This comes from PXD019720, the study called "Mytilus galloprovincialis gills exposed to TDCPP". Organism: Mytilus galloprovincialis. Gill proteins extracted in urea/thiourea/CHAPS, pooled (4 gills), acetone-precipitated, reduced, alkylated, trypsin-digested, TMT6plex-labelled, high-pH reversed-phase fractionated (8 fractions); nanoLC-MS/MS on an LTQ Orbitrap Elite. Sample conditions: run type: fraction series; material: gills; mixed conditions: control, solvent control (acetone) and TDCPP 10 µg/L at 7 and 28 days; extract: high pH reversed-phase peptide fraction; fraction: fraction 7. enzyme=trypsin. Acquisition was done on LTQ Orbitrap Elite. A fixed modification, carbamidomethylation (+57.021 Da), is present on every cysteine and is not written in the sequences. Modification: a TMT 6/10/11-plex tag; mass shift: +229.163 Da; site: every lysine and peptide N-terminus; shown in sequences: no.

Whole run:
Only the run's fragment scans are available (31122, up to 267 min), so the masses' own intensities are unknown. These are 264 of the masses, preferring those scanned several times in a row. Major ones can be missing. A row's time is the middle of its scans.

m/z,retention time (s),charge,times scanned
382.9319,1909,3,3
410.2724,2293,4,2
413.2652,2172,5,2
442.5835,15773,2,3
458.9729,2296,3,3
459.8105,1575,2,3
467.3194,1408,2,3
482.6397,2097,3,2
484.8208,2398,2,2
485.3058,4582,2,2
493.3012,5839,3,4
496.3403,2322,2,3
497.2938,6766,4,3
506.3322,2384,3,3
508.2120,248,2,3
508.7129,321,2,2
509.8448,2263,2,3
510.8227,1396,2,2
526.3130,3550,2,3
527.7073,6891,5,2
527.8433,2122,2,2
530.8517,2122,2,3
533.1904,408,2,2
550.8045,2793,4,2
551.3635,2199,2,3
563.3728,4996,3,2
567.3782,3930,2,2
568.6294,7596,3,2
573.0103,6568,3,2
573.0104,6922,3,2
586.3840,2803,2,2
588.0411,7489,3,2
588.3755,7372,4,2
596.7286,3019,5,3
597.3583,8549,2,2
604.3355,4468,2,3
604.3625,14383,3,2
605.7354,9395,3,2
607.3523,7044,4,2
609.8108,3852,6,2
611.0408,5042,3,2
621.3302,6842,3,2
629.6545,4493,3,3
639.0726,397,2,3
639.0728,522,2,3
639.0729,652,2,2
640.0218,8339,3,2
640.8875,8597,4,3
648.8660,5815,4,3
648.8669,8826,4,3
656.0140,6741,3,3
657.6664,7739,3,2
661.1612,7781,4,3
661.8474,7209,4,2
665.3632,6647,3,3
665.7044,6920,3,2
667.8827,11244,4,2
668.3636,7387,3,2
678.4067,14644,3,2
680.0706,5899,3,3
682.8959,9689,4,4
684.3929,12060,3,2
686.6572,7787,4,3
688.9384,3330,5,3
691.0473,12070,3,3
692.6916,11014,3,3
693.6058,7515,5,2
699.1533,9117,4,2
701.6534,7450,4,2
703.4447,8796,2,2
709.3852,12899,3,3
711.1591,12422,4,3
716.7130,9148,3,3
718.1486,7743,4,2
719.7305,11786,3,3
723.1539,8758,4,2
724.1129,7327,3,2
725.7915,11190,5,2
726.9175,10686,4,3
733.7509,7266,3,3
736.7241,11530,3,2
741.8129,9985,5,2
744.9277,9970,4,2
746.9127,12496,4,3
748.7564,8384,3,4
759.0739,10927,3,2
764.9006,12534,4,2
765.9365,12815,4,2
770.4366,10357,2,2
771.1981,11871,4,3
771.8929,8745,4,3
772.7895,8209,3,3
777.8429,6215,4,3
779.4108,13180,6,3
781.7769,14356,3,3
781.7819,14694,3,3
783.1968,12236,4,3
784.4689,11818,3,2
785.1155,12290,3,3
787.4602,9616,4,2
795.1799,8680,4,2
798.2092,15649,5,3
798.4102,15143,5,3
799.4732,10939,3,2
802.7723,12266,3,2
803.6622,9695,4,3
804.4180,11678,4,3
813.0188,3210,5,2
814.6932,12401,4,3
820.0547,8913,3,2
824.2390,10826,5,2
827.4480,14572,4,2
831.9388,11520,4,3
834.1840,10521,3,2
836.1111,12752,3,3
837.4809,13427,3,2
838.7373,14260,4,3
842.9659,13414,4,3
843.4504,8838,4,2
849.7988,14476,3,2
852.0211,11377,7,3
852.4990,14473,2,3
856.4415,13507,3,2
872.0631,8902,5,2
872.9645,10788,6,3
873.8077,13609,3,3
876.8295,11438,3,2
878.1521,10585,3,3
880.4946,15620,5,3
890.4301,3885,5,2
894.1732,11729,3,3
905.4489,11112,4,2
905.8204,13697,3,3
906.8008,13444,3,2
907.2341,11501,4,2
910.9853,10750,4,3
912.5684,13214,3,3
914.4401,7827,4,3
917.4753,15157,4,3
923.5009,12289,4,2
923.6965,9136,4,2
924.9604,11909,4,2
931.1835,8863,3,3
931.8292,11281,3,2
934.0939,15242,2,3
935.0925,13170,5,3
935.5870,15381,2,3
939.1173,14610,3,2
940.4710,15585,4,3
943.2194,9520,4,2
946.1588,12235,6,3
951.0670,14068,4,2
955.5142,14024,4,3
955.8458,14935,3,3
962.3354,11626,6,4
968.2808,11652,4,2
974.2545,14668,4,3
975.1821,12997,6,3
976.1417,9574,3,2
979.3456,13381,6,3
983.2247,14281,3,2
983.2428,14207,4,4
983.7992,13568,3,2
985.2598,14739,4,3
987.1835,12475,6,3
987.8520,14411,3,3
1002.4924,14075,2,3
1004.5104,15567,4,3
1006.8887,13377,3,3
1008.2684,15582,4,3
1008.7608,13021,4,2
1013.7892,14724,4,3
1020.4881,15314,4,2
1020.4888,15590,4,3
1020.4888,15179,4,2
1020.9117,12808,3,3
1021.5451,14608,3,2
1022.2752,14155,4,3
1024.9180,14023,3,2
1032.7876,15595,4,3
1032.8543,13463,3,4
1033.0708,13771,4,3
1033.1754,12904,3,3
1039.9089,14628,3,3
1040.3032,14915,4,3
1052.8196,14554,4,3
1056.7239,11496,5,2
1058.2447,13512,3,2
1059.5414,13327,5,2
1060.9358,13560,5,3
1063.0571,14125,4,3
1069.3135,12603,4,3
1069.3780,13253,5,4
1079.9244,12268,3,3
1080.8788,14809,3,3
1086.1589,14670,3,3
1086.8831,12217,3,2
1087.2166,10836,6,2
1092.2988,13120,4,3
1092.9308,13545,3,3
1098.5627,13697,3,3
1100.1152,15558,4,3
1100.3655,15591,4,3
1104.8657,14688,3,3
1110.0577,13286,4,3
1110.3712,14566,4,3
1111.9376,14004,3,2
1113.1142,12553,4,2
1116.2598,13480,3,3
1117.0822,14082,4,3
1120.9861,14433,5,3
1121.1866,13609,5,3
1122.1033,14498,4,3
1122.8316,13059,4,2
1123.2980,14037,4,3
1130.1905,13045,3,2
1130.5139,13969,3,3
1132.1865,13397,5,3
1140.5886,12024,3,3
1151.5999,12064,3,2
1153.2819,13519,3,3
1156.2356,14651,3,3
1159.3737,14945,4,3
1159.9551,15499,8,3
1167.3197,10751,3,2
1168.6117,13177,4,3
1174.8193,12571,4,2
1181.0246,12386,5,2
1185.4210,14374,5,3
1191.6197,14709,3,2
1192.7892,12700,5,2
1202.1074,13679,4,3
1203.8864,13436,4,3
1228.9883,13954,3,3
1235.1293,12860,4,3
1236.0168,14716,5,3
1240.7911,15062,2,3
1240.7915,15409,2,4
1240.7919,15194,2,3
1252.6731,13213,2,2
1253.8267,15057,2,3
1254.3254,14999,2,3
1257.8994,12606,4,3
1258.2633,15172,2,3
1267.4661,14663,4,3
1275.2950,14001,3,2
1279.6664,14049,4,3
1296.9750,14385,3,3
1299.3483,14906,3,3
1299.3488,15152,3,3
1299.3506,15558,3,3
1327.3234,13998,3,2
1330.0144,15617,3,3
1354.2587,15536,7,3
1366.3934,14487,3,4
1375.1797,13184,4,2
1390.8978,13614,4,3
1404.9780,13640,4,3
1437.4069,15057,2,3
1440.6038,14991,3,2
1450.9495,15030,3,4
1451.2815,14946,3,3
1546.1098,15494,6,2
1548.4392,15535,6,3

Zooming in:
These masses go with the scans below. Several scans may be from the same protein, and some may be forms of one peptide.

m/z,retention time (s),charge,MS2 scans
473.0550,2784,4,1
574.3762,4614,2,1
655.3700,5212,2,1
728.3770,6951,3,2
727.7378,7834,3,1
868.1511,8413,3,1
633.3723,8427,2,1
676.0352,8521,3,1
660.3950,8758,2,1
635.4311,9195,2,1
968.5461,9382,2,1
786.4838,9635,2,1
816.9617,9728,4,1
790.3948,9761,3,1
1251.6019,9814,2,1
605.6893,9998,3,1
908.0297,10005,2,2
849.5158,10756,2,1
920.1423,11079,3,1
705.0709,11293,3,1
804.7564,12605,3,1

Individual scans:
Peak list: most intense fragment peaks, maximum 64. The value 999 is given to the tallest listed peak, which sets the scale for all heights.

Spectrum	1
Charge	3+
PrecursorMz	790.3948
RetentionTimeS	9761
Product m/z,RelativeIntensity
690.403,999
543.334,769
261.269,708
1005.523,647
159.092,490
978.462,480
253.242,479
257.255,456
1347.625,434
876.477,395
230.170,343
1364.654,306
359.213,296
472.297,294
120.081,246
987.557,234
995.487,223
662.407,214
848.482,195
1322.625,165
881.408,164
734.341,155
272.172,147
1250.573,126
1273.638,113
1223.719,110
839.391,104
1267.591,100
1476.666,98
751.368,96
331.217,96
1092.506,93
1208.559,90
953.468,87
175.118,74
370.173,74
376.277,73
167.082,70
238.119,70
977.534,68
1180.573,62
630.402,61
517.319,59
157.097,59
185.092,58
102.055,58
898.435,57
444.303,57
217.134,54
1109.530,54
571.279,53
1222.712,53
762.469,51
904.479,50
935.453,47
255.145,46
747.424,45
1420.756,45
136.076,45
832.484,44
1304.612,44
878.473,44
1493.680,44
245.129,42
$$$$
Hits:
  EIAFWEPSANPFYCRPR - 0.99
Source protein: BTB/POZ domain-containing protein 8 (MGAL_10B014143, A0A8B6EPL8)
Matched peaks: 690.403 (b4); 543.334 (b3); 1005.523 (b6); 159.092 (Imm-W); 978.462 (y7-NH3); 1347.625 (y11-NH3); 876.477 (b5); 230.170 (cleaved tag); 1364.654 (y11); 359.213 (b1); 472.297 (b2); 120.081 (Imm-F); 995.487 (y7); 662.407 (a4); 848.482 (a5); 881.408 (y6-NH3); 734.341 (y5-NH3); 272.172 (y2); 1250.573 (y10-NH3); 1267.591 (y10); 1476.666 (y12-NH3); 751.368 (y5); 331.217 (a1); 1092.506 (y8-NH3); 175.118 (y1); 370.173 (internal-PSAN); 167.082 (internal-PS-H2O); 977.534 (a6); 1180.573 (y9); 157.097 (internal-PS-CO); 185.092 (internal-PS); 102.055 (Imm-E); 898.435 (y6); 444.303 (a2); 217.134 (internal-PF-CO); 1109.530 (y8); 571.279 (y4-NH3); 255.145 (y2-NH3); 136.076 (Imm-Y); 1493.680 (y12); 245.129 (internal-PF)

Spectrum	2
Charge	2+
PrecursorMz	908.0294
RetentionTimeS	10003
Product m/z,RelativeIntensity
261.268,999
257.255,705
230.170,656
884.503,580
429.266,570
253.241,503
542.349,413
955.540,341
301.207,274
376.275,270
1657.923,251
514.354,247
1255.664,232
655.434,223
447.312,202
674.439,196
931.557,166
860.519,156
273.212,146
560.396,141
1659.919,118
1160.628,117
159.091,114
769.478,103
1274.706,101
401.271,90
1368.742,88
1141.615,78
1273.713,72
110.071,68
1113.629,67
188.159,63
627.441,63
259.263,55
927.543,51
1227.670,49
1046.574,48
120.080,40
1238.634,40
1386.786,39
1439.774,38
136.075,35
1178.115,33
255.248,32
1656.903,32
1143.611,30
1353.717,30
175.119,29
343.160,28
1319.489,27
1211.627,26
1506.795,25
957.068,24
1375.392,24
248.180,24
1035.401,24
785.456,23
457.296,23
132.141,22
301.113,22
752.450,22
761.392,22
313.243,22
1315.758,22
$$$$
Hits:
  AQIINDAWNLAK - 0.99
Source protein: Aminopeptidase (MGAL_10B092216A, A0A8B6HNS1)
Matched peaks: 230.170 (cleaved tag); 884.503 (b6); 429.266 (b2); 542.349 (b3); 955.540 (b7); 301.207 (b1); 376.275 (y1); 514.354 (a3); 1255.664 (b9); 655.434 (b4); 447.312 (y2); 674.439 (y4); 931.557 (y6); 860.519 (y5); 273.212 (a1); 560.396 (y3); 1160.628 (y8); 159.091 (Imm-W); 769.478 (b5); 1274.706 (y9 isotope); 401.271 (a2); 1368.742 (b10); 1141.615 (b8); 1273.713 (y9); 1113.629 (a8); 627.441 (a4); 927.543 (a7); 1227.670 (a9); 1046.574 (y7); 1238.634 (b9-NH3); 1386.786 (y10); 1439.774 (b11); 343.160 (internal-IND); 301.113 (internal-NDA); 752.450 (b5-NH3)

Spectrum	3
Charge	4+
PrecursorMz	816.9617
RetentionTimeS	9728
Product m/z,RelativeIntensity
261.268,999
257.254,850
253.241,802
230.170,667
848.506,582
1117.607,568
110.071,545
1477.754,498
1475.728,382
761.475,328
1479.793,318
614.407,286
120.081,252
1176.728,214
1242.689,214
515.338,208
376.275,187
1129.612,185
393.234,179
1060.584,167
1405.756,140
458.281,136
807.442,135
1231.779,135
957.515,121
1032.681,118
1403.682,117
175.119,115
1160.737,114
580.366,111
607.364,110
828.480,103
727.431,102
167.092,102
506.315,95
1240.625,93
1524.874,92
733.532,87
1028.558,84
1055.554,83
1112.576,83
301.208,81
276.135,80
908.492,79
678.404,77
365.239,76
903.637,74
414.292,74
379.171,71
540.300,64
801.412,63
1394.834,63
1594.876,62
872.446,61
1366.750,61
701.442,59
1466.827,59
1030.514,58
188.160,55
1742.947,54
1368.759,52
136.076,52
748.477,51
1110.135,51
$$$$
Hits:
  AITVFSPDGHLFQVEYAQEAVKK - 0.99
Source protein: Proteasome subunit alpha type (MGAL_10B051070, A0A8B6HUT7)
Matched peaks: 230.170 (cleaved tag); 848.506 (b6); 1117.607 (b9); 110.071 (Imm-H); 761.475 (b5); 614.407 (b4); 120.081 (Imm-F); 515.338 (b3); 376.275 (y1); 1060.584 (b8); 1231.779 (y7); 1032.681 (y5); 1160.737 (y6); 733.532 (y2); 301.208 (b1); 903.637 (y4); 414.292 (b2); 1394.834 (y8); 1366.750 (y20-H2O 2+); 136.076 (Imm-Y)

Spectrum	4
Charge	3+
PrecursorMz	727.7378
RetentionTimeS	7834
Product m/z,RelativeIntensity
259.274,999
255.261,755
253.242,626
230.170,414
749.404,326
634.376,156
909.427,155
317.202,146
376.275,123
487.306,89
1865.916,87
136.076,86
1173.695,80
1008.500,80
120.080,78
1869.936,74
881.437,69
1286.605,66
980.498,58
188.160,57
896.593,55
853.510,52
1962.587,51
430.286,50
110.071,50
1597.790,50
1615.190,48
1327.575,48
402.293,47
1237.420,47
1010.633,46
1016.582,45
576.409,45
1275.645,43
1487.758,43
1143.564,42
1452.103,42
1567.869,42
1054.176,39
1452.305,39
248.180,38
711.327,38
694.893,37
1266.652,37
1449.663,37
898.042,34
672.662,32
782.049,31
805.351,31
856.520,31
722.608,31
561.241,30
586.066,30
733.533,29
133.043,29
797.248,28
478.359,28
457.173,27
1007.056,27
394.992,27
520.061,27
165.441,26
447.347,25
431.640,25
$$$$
Hits:
  SLGFDCVYNYKK - 0.99
Source protein: Prostaglandin reductase 1 (MGAL_10B049295, A0A8B6GK88)
Matched peaks: 230.170 (cleaved tag); 749.404 (b5); 634.376 (b4); 909.427 (b6); 317.202 (b1); 376.275 (y1); 487.306 (b3); 136.076 (Imm-Y); 1173.695 (y5); 1008.500 (b7); 120.080 (Imm-F); 881.437 (a6); 896.593 (y3); 430.286 (b2); 402.293 (a2); 1010.633 (y4); 733.533 (y2); 133.043 (Imm-C(cam))

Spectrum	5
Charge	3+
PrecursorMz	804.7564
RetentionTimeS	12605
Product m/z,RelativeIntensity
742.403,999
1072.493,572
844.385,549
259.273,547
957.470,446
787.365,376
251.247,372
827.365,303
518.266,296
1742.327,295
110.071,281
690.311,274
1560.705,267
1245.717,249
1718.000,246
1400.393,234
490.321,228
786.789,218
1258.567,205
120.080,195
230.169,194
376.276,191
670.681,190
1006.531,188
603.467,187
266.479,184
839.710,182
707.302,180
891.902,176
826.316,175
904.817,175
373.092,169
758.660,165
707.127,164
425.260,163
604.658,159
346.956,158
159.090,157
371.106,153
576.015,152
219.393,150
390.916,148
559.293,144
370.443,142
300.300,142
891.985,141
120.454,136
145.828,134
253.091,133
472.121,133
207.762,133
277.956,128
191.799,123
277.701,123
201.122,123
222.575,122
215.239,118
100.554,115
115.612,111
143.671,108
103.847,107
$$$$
Hits:
  FIHDIVSLWDIGPGDQQSR - 0.99
Source protein: VWFA domain-containing protein (MGAL_10B019110, A0A8B6EJR9)
Matched peaks: 742.403 (b4); 1072.493 (y10); 844.385 (y8); 957.470 (y9); 787.365 (y7); 827.365 (y8-NH3); 518.266 (y4); 110.071 (Imm-H); 690.311 (y6); 490.321 (b2); 1258.567 (y11); 120.080 (Imm-F); 230.169 (cleaved tag); 159.090 (Imm-W)

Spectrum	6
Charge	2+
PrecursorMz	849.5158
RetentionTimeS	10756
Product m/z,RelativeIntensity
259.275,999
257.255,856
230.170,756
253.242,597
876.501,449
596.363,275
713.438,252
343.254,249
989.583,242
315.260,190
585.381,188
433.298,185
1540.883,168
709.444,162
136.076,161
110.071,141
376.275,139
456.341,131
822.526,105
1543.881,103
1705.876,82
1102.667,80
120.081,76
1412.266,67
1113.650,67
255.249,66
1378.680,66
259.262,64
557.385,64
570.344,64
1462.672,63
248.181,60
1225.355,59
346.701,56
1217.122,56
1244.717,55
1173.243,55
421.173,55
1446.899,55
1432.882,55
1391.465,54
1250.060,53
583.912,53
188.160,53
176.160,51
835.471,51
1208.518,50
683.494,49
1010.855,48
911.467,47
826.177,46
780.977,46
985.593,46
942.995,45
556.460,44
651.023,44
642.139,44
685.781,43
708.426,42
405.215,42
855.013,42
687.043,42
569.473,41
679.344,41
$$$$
Hits:
  ILEQYILYGK - 0.99
Source protein: BTB/POZ domain-containing protein 8 (MGAL_10B014143, A0A8B6EPL8)
Matched peaks: 230.170 (cleaved tag); 876.501 (b5); 596.363 (y3); 713.438 (b4); 343.254 (b1); 989.583 (b6); 315.260 (a1); 585.381 (b3); 433.298 (y2); 709.444 (y4); 136.076 (Imm-Y); 376.275 (y1); 456.341 (b2); 822.526 (y5); 1102.667 (b7); 1113.650 (y7); 557.385 (a3); 421.173 (internal-EQY); 985.593 (y6); 405.215 (internal-QYI)

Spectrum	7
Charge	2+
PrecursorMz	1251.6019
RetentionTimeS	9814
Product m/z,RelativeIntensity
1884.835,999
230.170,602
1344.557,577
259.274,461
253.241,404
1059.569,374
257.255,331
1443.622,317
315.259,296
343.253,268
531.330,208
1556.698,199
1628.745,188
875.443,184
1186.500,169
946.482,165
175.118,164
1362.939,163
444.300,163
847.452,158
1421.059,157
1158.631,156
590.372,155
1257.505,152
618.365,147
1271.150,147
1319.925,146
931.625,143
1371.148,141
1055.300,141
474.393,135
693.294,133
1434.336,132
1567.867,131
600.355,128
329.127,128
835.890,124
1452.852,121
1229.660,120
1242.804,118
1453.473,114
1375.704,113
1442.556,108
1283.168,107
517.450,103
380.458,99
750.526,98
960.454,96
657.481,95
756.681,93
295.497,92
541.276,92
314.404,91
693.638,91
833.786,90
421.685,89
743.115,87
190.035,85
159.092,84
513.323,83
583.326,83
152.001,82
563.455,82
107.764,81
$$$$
Hits:
  LTSSPCALVASSYGWSGNMER - 0.99
Source protein: Heat shock protein 90kDa beta (MGAL_10B072105, A0A8B6BR27)
Matched peaks: 1884.835 (y17); 230.170 (cleaved tag); 1344.557 (y12); 1059.569 (b8); 1443.622 (y13); 315.259 (a1); 343.253 (b1); 531.330 (b3); 1556.698 (y14); 875.443 (b6); 1186.500 (y10); 946.482 (b7); 175.118 (y1); 444.300 (b2); 847.452 (a6); 1158.631 (b9); 590.372 (a4); 618.365 (b4); 693.294 (y6); 600.355 (b4-H2O); 329.127 (internal-PCA); 1229.660 (b10); 541.276 (internal-PCALV); 159.092 (Imm-W); 513.323 (b3-H2O)

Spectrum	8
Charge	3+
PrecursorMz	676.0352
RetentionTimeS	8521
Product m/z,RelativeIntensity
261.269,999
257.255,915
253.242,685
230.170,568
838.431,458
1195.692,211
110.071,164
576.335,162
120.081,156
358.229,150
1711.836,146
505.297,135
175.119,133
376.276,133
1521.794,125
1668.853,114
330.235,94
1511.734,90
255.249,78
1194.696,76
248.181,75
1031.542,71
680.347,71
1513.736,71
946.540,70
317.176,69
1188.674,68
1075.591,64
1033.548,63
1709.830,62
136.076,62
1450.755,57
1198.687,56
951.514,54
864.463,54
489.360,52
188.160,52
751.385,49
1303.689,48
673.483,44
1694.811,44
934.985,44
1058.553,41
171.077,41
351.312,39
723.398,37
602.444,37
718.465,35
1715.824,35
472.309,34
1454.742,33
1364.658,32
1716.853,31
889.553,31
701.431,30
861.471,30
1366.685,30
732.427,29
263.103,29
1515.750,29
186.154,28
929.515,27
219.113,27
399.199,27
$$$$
Hits:
  QFAFDLENNKWR - 0.99
Source protein: Uncharacterized protein (MGAL_10B030363, A0A8B6CPB8)
Matched peaks: 230.170 (cleaved tag); 838.431 (b5); 576.335 (b3); 120.081 (Imm-F); 358.229 (b1); 505.297 (b2); 175.119 (y1); 1521.794 (y10); 1668.853 (y11); 330.235 (a1); 946.540 (y5); 1188.674 (y7); 1075.591 (y6); 1450.755 (y9); 951.514 (b6); 1303.689 (y8); 1058.553 (y6-NH3); 723.398 (b4); 718.465 (y3); 701.431 (y3-NH3); 929.515 (y5-NH3)

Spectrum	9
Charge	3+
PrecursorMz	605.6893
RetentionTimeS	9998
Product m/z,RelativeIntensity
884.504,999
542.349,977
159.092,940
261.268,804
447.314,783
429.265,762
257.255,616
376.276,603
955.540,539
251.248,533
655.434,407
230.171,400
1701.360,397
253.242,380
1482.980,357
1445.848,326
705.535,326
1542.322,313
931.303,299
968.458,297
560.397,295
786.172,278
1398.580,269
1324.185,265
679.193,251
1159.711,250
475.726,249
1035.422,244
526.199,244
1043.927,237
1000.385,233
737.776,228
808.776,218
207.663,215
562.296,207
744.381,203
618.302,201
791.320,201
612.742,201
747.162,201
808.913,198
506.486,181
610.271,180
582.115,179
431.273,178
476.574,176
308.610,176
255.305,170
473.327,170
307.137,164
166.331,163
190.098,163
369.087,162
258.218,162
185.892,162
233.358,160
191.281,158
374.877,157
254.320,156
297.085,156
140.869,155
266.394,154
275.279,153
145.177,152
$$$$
Same neutral mass as scan 2, in a different charge state and at about the same time. The peaks in common include scan 2's b2, b3, b4, b6, b7, y1, y2 and y3.
Hits:
  AQIINDAWNLAK - 0.99
Source protein: Aminopeptidase (MGAL_10B092216A, A0A8B6HNS1)
Matched peaks: 884.504 (b6); 542.349 (b3); 159.092 (Imm-W); 447.314 (y2); 429.265 (b2); 376.276 (y1); 955.540 (b7); 655.434 (b4); 230.171 (cleaved tag); 560.397 (y3)

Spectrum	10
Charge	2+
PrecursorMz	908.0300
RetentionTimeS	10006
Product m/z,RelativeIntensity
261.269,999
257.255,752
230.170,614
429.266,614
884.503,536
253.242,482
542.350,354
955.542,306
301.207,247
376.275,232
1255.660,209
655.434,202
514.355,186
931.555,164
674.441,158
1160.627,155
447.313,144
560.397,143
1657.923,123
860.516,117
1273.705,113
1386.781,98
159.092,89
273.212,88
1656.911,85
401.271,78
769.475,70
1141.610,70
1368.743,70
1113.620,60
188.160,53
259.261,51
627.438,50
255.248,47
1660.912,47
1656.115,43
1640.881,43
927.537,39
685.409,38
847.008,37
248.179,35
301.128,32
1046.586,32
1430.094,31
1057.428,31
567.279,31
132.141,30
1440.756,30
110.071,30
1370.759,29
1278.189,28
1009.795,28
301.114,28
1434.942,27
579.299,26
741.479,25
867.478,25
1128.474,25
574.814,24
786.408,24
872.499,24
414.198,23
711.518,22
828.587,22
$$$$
Same neutral mass as scan 9, in a different charge state and at about the same time. The peaks in common include scan 9's b2, b3, b4, b6, b7, y1, y2 and y3.
Hits:
  AQIINDAWNLAK - 0.99
Source protein: Aminopeptidase (MGAL_10B092216A, A0A8B6HNS1)
Matched peaks: 230.170 (cleaved tag); 429.266 (b2); 884.503 (b6); 542.350 (b3); 955.542 (b7); 301.207 (b1); 376.275 (y1); 1255.660 (b9); 655.434 (b4); 514.355 (a3); 931.555 (y6); 674.441 (y4); 1160.627 (y8); 447.313 (y2); 560.397 (y3); 860.516 (y5); 1273.705 (y9); 1386.781 (y10); 159.092 (Imm-W); 273.212 (a1); 401.271 (a2); 769.475 (b5); 1141.610 (b8); 1368.743 (b10); 1113.620 (a8); 627.438 (a4); 301.128 (internal-WN); 1046.586 (y7); 301.114 (internal-NDA); 741.479 (a5); 867.478 (b6-NH3); 414.198 (internal-INDA)

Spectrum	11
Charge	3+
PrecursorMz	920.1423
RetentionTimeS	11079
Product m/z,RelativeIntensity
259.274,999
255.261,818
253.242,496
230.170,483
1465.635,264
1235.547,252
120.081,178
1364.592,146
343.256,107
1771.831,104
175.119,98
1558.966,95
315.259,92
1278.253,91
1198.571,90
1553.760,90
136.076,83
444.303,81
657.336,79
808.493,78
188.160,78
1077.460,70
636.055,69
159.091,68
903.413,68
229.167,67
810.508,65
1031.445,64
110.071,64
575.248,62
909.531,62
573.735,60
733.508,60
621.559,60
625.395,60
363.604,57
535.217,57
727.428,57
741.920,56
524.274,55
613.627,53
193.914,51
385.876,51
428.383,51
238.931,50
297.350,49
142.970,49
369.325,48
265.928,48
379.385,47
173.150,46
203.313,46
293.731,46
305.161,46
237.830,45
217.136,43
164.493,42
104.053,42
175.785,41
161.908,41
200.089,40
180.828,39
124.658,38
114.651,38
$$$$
Hits:
  ITYKETVTEGFENMYTAFR - 0.90
Source protein: Prostaglandin reductase 1 (MGAL_10B049295, A0A8B6GK88)
Matched peaks: 230.170 (cleaved tag); 1465.635 (y12); 1235.547 (y10); 120.081 (Imm-F); 1364.592 (y11); 343.256 (b1); 175.119 (y1); 315.259 (a1); 136.076 (Imm-Y); 444.303 (b2); 657.336 (y5); 1031.445 (y8); 305.161 (y2-NH3); 104.053 (Imm-M)

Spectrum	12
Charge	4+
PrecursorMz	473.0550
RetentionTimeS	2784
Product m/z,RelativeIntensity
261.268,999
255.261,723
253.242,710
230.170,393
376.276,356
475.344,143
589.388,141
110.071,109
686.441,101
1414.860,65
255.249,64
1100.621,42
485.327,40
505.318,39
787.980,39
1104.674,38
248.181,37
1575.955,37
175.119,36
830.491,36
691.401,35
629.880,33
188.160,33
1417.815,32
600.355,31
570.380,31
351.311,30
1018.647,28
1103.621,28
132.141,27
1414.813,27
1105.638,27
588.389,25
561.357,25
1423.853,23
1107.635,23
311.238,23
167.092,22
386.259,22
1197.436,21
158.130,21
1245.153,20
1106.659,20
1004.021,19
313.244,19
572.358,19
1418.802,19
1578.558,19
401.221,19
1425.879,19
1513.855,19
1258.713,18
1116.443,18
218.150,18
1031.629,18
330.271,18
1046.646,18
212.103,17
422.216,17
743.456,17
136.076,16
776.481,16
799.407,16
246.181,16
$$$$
Hits:
  KKDGSPNVK - 0.99
Source protein: SWI/SNF complex subunit SMARCC2 (MGAL_10B092362B, A0A8B6HBF3)
Matched peaks: 230.170 (cleaved tag); 376.276 (y1); 475.344 (y2); 589.388 (y3); 686.441 (y4); 1414.860 (b7); 505.318 (b8 3+); 830.491 (y6); 572.358 (y3-NH3)

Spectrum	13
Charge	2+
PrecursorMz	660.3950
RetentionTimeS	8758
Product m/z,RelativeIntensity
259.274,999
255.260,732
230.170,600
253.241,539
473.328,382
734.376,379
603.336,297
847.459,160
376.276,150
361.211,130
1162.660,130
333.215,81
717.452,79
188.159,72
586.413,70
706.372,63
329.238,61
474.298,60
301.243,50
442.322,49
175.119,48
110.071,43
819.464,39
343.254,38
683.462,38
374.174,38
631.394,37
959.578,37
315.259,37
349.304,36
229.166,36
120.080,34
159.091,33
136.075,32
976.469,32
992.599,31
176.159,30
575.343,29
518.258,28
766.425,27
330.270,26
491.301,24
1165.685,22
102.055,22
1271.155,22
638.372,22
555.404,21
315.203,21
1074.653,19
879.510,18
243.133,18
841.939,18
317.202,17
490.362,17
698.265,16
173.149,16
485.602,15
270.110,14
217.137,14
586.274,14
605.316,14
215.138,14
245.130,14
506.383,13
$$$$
Hits:
  MLEMLPK - 0.99
Source protein: Leucyl aminopeptidase (MGAL_10B034962, A0A8B6EE03)
Matched peaks: 230.170 (cleaved tag); 473.328 (y2); 734.376 (b4); 603.336 (b3); 847.459 (b5); 376.276 (y1); 361.211 (b1); 333.215 (a1); 717.452 (y4); 586.413 (y3); 474.298 (b2); 819.464 (a5); 374.174 (internal-LEM); 959.578 (y6); 575.343 (a3); 102.055 (Imm-E)

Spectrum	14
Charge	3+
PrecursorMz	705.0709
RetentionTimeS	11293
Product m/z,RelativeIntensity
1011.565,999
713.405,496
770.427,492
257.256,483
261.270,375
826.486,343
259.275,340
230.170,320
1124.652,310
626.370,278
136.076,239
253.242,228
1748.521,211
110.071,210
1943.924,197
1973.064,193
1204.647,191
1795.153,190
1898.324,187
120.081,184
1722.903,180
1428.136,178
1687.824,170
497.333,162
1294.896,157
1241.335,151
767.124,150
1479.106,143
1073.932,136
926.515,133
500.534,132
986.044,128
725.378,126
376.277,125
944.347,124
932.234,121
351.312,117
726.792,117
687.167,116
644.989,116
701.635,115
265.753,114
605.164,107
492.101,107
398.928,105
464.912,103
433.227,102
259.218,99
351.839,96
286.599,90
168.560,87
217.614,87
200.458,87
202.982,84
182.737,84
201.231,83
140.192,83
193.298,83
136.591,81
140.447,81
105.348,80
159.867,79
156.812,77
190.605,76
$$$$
Hits:
  GPLTGDLAGLYLSSYK - 0.99
Source protein: Aminopeptidase (MGAL_10B092216A, A0A8B6HNS1)
Matched peaks: 1011.565 (b9); 713.405 (y4); 770.427 (b6); 826.486 (y5); 230.170 (cleaved tag); 1124.652 (b10); 626.370 (y3); 136.076 (Imm-Y); 497.333 (b3); 376.277 (y1)

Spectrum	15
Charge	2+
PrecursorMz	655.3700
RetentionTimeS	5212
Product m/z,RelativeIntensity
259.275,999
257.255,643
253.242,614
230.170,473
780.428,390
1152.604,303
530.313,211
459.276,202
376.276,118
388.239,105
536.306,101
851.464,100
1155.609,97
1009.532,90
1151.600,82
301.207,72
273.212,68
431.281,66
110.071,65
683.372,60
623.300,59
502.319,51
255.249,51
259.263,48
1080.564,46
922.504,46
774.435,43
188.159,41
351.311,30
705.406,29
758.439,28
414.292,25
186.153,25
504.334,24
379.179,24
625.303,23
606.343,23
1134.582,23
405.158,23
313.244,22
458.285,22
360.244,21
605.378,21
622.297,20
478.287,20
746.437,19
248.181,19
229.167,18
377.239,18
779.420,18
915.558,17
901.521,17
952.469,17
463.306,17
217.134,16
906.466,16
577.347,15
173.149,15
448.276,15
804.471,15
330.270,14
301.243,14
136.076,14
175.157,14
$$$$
Hits:
  ASAAPFCK - 0.99
Source protein: Aldehyde dehydrogenase domain-containing protein (MGAL_10B010840, A0A8B6FJJ4)
Matched peaks: 230.170 (cleaved tag); 780.428 (y4); 530.313 (b4); 459.276 (b3); 376.276 (y1); 388.239 (b2); 536.306 (y2); 851.464 (y5); 1009.532 (y7); 301.207 (b1); 273.212 (a1); 431.281 (a3); 683.372 (y3); 502.319 (a4); 922.504 (y6); 774.435 (b6); 405.158 (internal-PFC); 360.244 (a2); 746.437 (a6)

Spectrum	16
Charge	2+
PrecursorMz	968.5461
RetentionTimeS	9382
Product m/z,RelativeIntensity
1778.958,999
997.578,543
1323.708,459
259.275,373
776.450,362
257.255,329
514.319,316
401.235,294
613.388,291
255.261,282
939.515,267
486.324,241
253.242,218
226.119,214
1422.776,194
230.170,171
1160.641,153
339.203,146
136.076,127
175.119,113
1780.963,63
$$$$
Hits:
  GNIVYYPQIISVANR - 0.90
Source protein: Isochorismatase-like domain-containing protein (MGAL_10B061133, A0A8B6F7A2)
Matched peaks: 997.578 (y9); 1323.708 (y11); 776.450 (b5); 514.319 (b3); 401.235 (b2); 613.388 (b4); 939.515 (b6); 486.324 (a3); 226.119 (internal-PQ); 1422.776 (y12); 230.170 (cleaved tag); 1160.641 (y10); 339.203 (internal-PQI); 136.076 (Imm-Y); 175.119 (y1)

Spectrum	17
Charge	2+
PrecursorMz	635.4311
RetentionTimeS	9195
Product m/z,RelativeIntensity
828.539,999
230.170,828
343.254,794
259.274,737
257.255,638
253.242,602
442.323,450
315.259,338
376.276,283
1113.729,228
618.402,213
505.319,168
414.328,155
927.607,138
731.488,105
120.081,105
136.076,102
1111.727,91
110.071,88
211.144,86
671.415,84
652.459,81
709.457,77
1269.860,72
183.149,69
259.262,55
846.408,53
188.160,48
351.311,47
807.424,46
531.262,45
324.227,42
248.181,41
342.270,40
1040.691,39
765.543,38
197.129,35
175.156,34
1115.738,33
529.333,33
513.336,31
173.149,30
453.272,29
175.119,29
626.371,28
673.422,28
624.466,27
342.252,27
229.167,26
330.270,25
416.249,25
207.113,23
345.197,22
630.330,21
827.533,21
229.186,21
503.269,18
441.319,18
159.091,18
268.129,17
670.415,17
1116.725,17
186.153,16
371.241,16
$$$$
Hits:
  LVPILEK - 0.65
Matched peaks: 828.539 (y5); 230.170 (cleaved tag); 343.254 (b1); 442.323 (b2); 315.259 (a1); 376.276 (y1); 618.402 (y3); 505.319 (y2); 414.328 (a2); 927.607 (y6); 731.488 (y4); 211.144 (internal-PI); 652.459 (b4); 1269.860 (p); 183.149 (internal-PI-CO); 324.227 (internal-PIL); 765.543 (b5); 197.129 (internal-VP); 453.272 (internal-PILE); 624.466 (a4)

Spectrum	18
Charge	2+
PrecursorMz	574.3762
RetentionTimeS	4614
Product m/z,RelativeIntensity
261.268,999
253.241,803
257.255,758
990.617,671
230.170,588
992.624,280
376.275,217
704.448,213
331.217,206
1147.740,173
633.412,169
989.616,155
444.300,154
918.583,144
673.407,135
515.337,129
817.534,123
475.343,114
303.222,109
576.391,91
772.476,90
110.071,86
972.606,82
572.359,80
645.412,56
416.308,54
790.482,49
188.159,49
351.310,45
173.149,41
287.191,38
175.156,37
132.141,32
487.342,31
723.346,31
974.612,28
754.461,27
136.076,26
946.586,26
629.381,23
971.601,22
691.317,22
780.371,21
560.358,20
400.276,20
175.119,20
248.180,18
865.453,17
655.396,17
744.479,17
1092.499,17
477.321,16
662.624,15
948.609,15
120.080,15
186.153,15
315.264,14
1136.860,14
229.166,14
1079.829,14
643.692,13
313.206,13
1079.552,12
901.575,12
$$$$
Hits:
  TLAGTVK - 0.99
Source protein: Large ribosomal subunit protein uL11 (MGAL_10B088256, A0A8B6CEW5)
Matched peaks: 230.170 (cleaved tag); 376.275 (y1); 704.448 (y5); 331.217 (b1); 1147.740 (p); 633.412 (y4); 444.300 (b2); 673.407 (b5); 515.337 (b3); 817.534 (y6); 475.343 (y2); 303.222 (a1); 576.391 (y3); 772.476 (b6); 572.359 (b4); 645.412 (a5); 416.308 (a2); 487.342 (a3); 754.461 (b6-H2O); 655.396 (b5-H2O); 744.479 (a6)

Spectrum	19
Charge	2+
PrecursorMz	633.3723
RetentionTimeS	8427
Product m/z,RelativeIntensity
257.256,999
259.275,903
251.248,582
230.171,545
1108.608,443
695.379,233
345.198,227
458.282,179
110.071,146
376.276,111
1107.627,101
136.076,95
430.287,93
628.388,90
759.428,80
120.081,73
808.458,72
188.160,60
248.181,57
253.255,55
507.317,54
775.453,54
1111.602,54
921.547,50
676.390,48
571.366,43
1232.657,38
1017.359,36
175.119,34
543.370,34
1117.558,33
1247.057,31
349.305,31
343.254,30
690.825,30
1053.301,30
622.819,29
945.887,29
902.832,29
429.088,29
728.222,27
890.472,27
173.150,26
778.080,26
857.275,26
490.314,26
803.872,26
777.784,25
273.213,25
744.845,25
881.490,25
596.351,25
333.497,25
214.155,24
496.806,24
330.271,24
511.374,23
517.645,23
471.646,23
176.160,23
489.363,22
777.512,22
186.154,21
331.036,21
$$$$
Hits:
  DLIGMMK - 0.99
Source protein: C1q domain-containing protein (MGAL_10B084423, A0A8B6FHS7)
Matched peaks: 230.171 (cleaved tag); 695.379 (y4); 345.198 (b1); 458.282 (b2); 376.276 (y1); 430.287 (a2); 628.388 (b4); 759.428 (b5); 808.458 (y5); 507.317 (y2); 921.547 (y6); 571.366 (b3); 543.370 (a3); 890.472 (b6)

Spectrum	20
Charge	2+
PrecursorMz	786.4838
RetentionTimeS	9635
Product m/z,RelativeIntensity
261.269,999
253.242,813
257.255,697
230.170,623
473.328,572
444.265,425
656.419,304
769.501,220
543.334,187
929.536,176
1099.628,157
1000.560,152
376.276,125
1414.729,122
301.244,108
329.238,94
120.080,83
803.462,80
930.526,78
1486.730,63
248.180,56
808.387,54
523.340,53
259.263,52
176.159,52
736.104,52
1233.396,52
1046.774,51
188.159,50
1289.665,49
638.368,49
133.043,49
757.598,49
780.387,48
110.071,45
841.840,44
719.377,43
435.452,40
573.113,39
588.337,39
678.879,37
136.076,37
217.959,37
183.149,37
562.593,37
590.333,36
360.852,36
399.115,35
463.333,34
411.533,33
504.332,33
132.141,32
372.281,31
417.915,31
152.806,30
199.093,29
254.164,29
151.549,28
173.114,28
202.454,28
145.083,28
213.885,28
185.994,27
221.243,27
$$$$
Hits:
  VDVLICAVPK - 0.99
Source protein: Poly [ADP-ribose] polymerase (MGAL_10B087409, A0A8B6D7V5)
Matched peaks: 230.170 (cleaved tag); 473.328 (y2); 444.265 (b2); 656.419 (b4); 769.501 (b5); 543.334 (b3); 929.536 (b6); 1099.628 (b8); 1000.560 (b7); 376.276 (y1); 301.244 (a1); 329.238 (b1); 803.462 (y5); 133.043 (Imm-C(cam))

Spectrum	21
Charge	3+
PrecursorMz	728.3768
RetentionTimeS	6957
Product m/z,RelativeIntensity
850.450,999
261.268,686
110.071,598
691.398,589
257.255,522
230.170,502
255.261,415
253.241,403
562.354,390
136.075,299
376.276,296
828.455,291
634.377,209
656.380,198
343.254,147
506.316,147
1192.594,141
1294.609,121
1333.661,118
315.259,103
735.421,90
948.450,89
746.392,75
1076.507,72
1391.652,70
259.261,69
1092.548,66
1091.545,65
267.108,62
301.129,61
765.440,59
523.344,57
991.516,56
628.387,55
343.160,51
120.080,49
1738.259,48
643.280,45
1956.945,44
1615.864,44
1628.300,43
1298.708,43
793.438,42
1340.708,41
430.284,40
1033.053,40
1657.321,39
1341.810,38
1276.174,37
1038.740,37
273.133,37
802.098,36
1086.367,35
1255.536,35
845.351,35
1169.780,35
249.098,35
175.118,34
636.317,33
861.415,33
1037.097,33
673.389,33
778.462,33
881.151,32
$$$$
Hits:
  LYQTDPSGTYHEWK - 0.99
Source protein: Proteasome subunit alpha type (MGAL_10B051070, A0A8B6HUT7)
Matched peaks: 850.450 (b5); 110.071 (Imm-H); 691.398 (y3); 230.170 (cleaved tag); 562.354 (y2); 136.075 (Imm-Y); 376.276 (y1); 828.455 (y4); 634.377 (b3); 343.254 (b1); 506.316 (b2); 1192.594 (b9); 1333.661 (y9); 315.259 (a1); 735.421 (b4); 1092.548 (b8 isotope); 1091.545 (b8); 267.108 (internal-HE); 301.129 (internal-YH); 991.516 (y5); 343.160 (internal-PSGT); 643.280 (internal-PSGTYH); 273.133 (internal-YH-CO); 249.098 (internal-HE-H2O); 673.389 (y3-H2O)

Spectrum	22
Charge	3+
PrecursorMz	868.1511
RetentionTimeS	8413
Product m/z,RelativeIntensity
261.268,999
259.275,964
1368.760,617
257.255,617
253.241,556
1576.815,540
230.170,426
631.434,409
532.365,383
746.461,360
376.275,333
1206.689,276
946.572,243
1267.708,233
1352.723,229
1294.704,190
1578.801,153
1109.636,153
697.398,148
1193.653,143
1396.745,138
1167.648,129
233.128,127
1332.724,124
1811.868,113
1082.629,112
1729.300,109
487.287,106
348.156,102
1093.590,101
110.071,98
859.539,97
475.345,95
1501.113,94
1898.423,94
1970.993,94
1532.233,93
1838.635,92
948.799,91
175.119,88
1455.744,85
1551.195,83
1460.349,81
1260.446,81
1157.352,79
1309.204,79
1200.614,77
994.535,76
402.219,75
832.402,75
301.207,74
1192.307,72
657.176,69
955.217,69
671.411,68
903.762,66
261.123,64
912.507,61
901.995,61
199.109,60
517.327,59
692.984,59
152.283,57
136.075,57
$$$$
Hits:
  AWARPEAVGQTPYSLDVGVK - 0.99
Source protein: Aminopeptidase (MGAL_10B092216A, A0A8B6HNS1)
Matched peaks: 1368.760 (a11); 230.170 (cleaved tag); 631.434 (y4); 532.365 (y3); 746.461 (y5); 376.275 (y1); 1206.689 (y9); 946.572 (y7); 1109.636 (y8); 697.398 (b4-NH3); 1396.745 (b11); 1167.648 (b9); 487.287 (b2); 348.156 (internal-PYS); 1093.590 (b8-NH3); 859.539 (y6); 475.345 (y2); 994.535 (b7-NH3); 301.207 (b1); 136.075 (Imm-Y)

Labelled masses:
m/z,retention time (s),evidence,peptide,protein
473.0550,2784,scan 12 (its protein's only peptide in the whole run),KKDGSPNVK,SWI/SNF complex subunit SMARCC2 (A0A8B6HBF3) (rests on one peptide)
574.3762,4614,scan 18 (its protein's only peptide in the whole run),TLAGTVK,Large ribosomal subunit protein uL11 (A0A8B6CEW5) (rests on one peptide)
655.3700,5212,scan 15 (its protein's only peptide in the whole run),ASAAPFCK,Aldehyde dehydrogenase domain-containing protein (A0A8B6FJJ4) (rests on one peptide)
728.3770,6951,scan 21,LYQTDPSGTYHEWK,Proteasome subunit alpha type (A0A8B6HUT7)
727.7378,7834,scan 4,SLGFDCVYNYKK,Prostaglandin reductase 1 (A0A8B6GK88)
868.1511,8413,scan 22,AWARPEAVGQTPYSLDVGVK,Aminopeptidase (A0A8B6HNS1)
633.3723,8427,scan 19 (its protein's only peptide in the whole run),DLIGMMK,C1q domain-containing protein (A0A8B6FHS7) (rests on one peptide)
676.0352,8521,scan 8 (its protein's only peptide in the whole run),QFAFDLENNKWR,Uncharacterized protein (A0A8B6CPB8) (rests on one peptide)
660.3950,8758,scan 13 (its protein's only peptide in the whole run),MLEMLPK,Leucyl aminopeptidase (A0A8B6EE03) (rests on one peptide)
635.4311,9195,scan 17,LVPILEK (uncertain),-
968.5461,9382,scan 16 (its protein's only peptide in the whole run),GNIVYYPQIISVANR,Isochorismatase-like domain-containing protein (A0A8B6F7A2) (rests on one peptide)
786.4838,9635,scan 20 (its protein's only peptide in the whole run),VDVLICAVPK,Poly [ADP-ribose] polymerase (A0A8B6D7V5) (rests on one peptide)
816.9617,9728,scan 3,AITVFSPDGHLFQVEYAQEAVKK,Proteasome subunit alpha type (A0A8B6HUT7)
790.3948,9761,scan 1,EIAFWEPSANPFYCRPR,BTB/POZ domain-containing protein 8 (A0A8B6EPL8)
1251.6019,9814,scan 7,LTSSPCALVASSYGWSGNMER,Heat shock protein 90kDa beta (A0A8B6BR27)
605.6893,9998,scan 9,AQIINDAWNLAK,Aminopeptidase (A0A8B6HNS1)
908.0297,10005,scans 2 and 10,AQIINDAWNLAK,Aminopeptidase (A0A8B6HNS1)
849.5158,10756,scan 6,ILEQYILYGK,BTB/POZ domain-containing protein 8 (A0A8B6EPL8)
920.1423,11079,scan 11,ITYKETVTEGFENMYTAFR,Prostaglandin reductase 1 (A0A8B6GK88)
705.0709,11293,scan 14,GPLTGDLAGLYLSSYK,Aminopeptidase (A0A8B6HNS1)
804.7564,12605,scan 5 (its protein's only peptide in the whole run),FIHDIVSLWDIGPGDQQSR,VWFA domain-containing protein (A0A8B6EJR9) (rests on one peptide)

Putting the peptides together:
- Scans 1 and 6: 2 peptides of BTB/POZ domain-containing protein 8 (MGAL_10B014143, A0A8B6EPL8). These scans cover residues 766-782 and 922-931 of its 983 residues.
- Scans 2, 9, 10, 14 and 22: 3 peptides of Aminopeptidase (MGAL_10B092216A, A0A8B6HNS1). These scans cover residues 167-182, 282-301 and 646-657 of its 947 residues.
- Scans 3 and 21: 2 peptides of Proteasome subunit alpha type (MGAL_10B051070, A0A8B6HUT7). These scans cover residues 8-30 and 146-159 of its 249 residues.
- Scans 4 and 11: 2 peptides of Prostaglandin reductase 1 (MGAL_10B049295, A0A8B6GK88). These scans cover residues 183-194 and 293-311 of its 326 residues.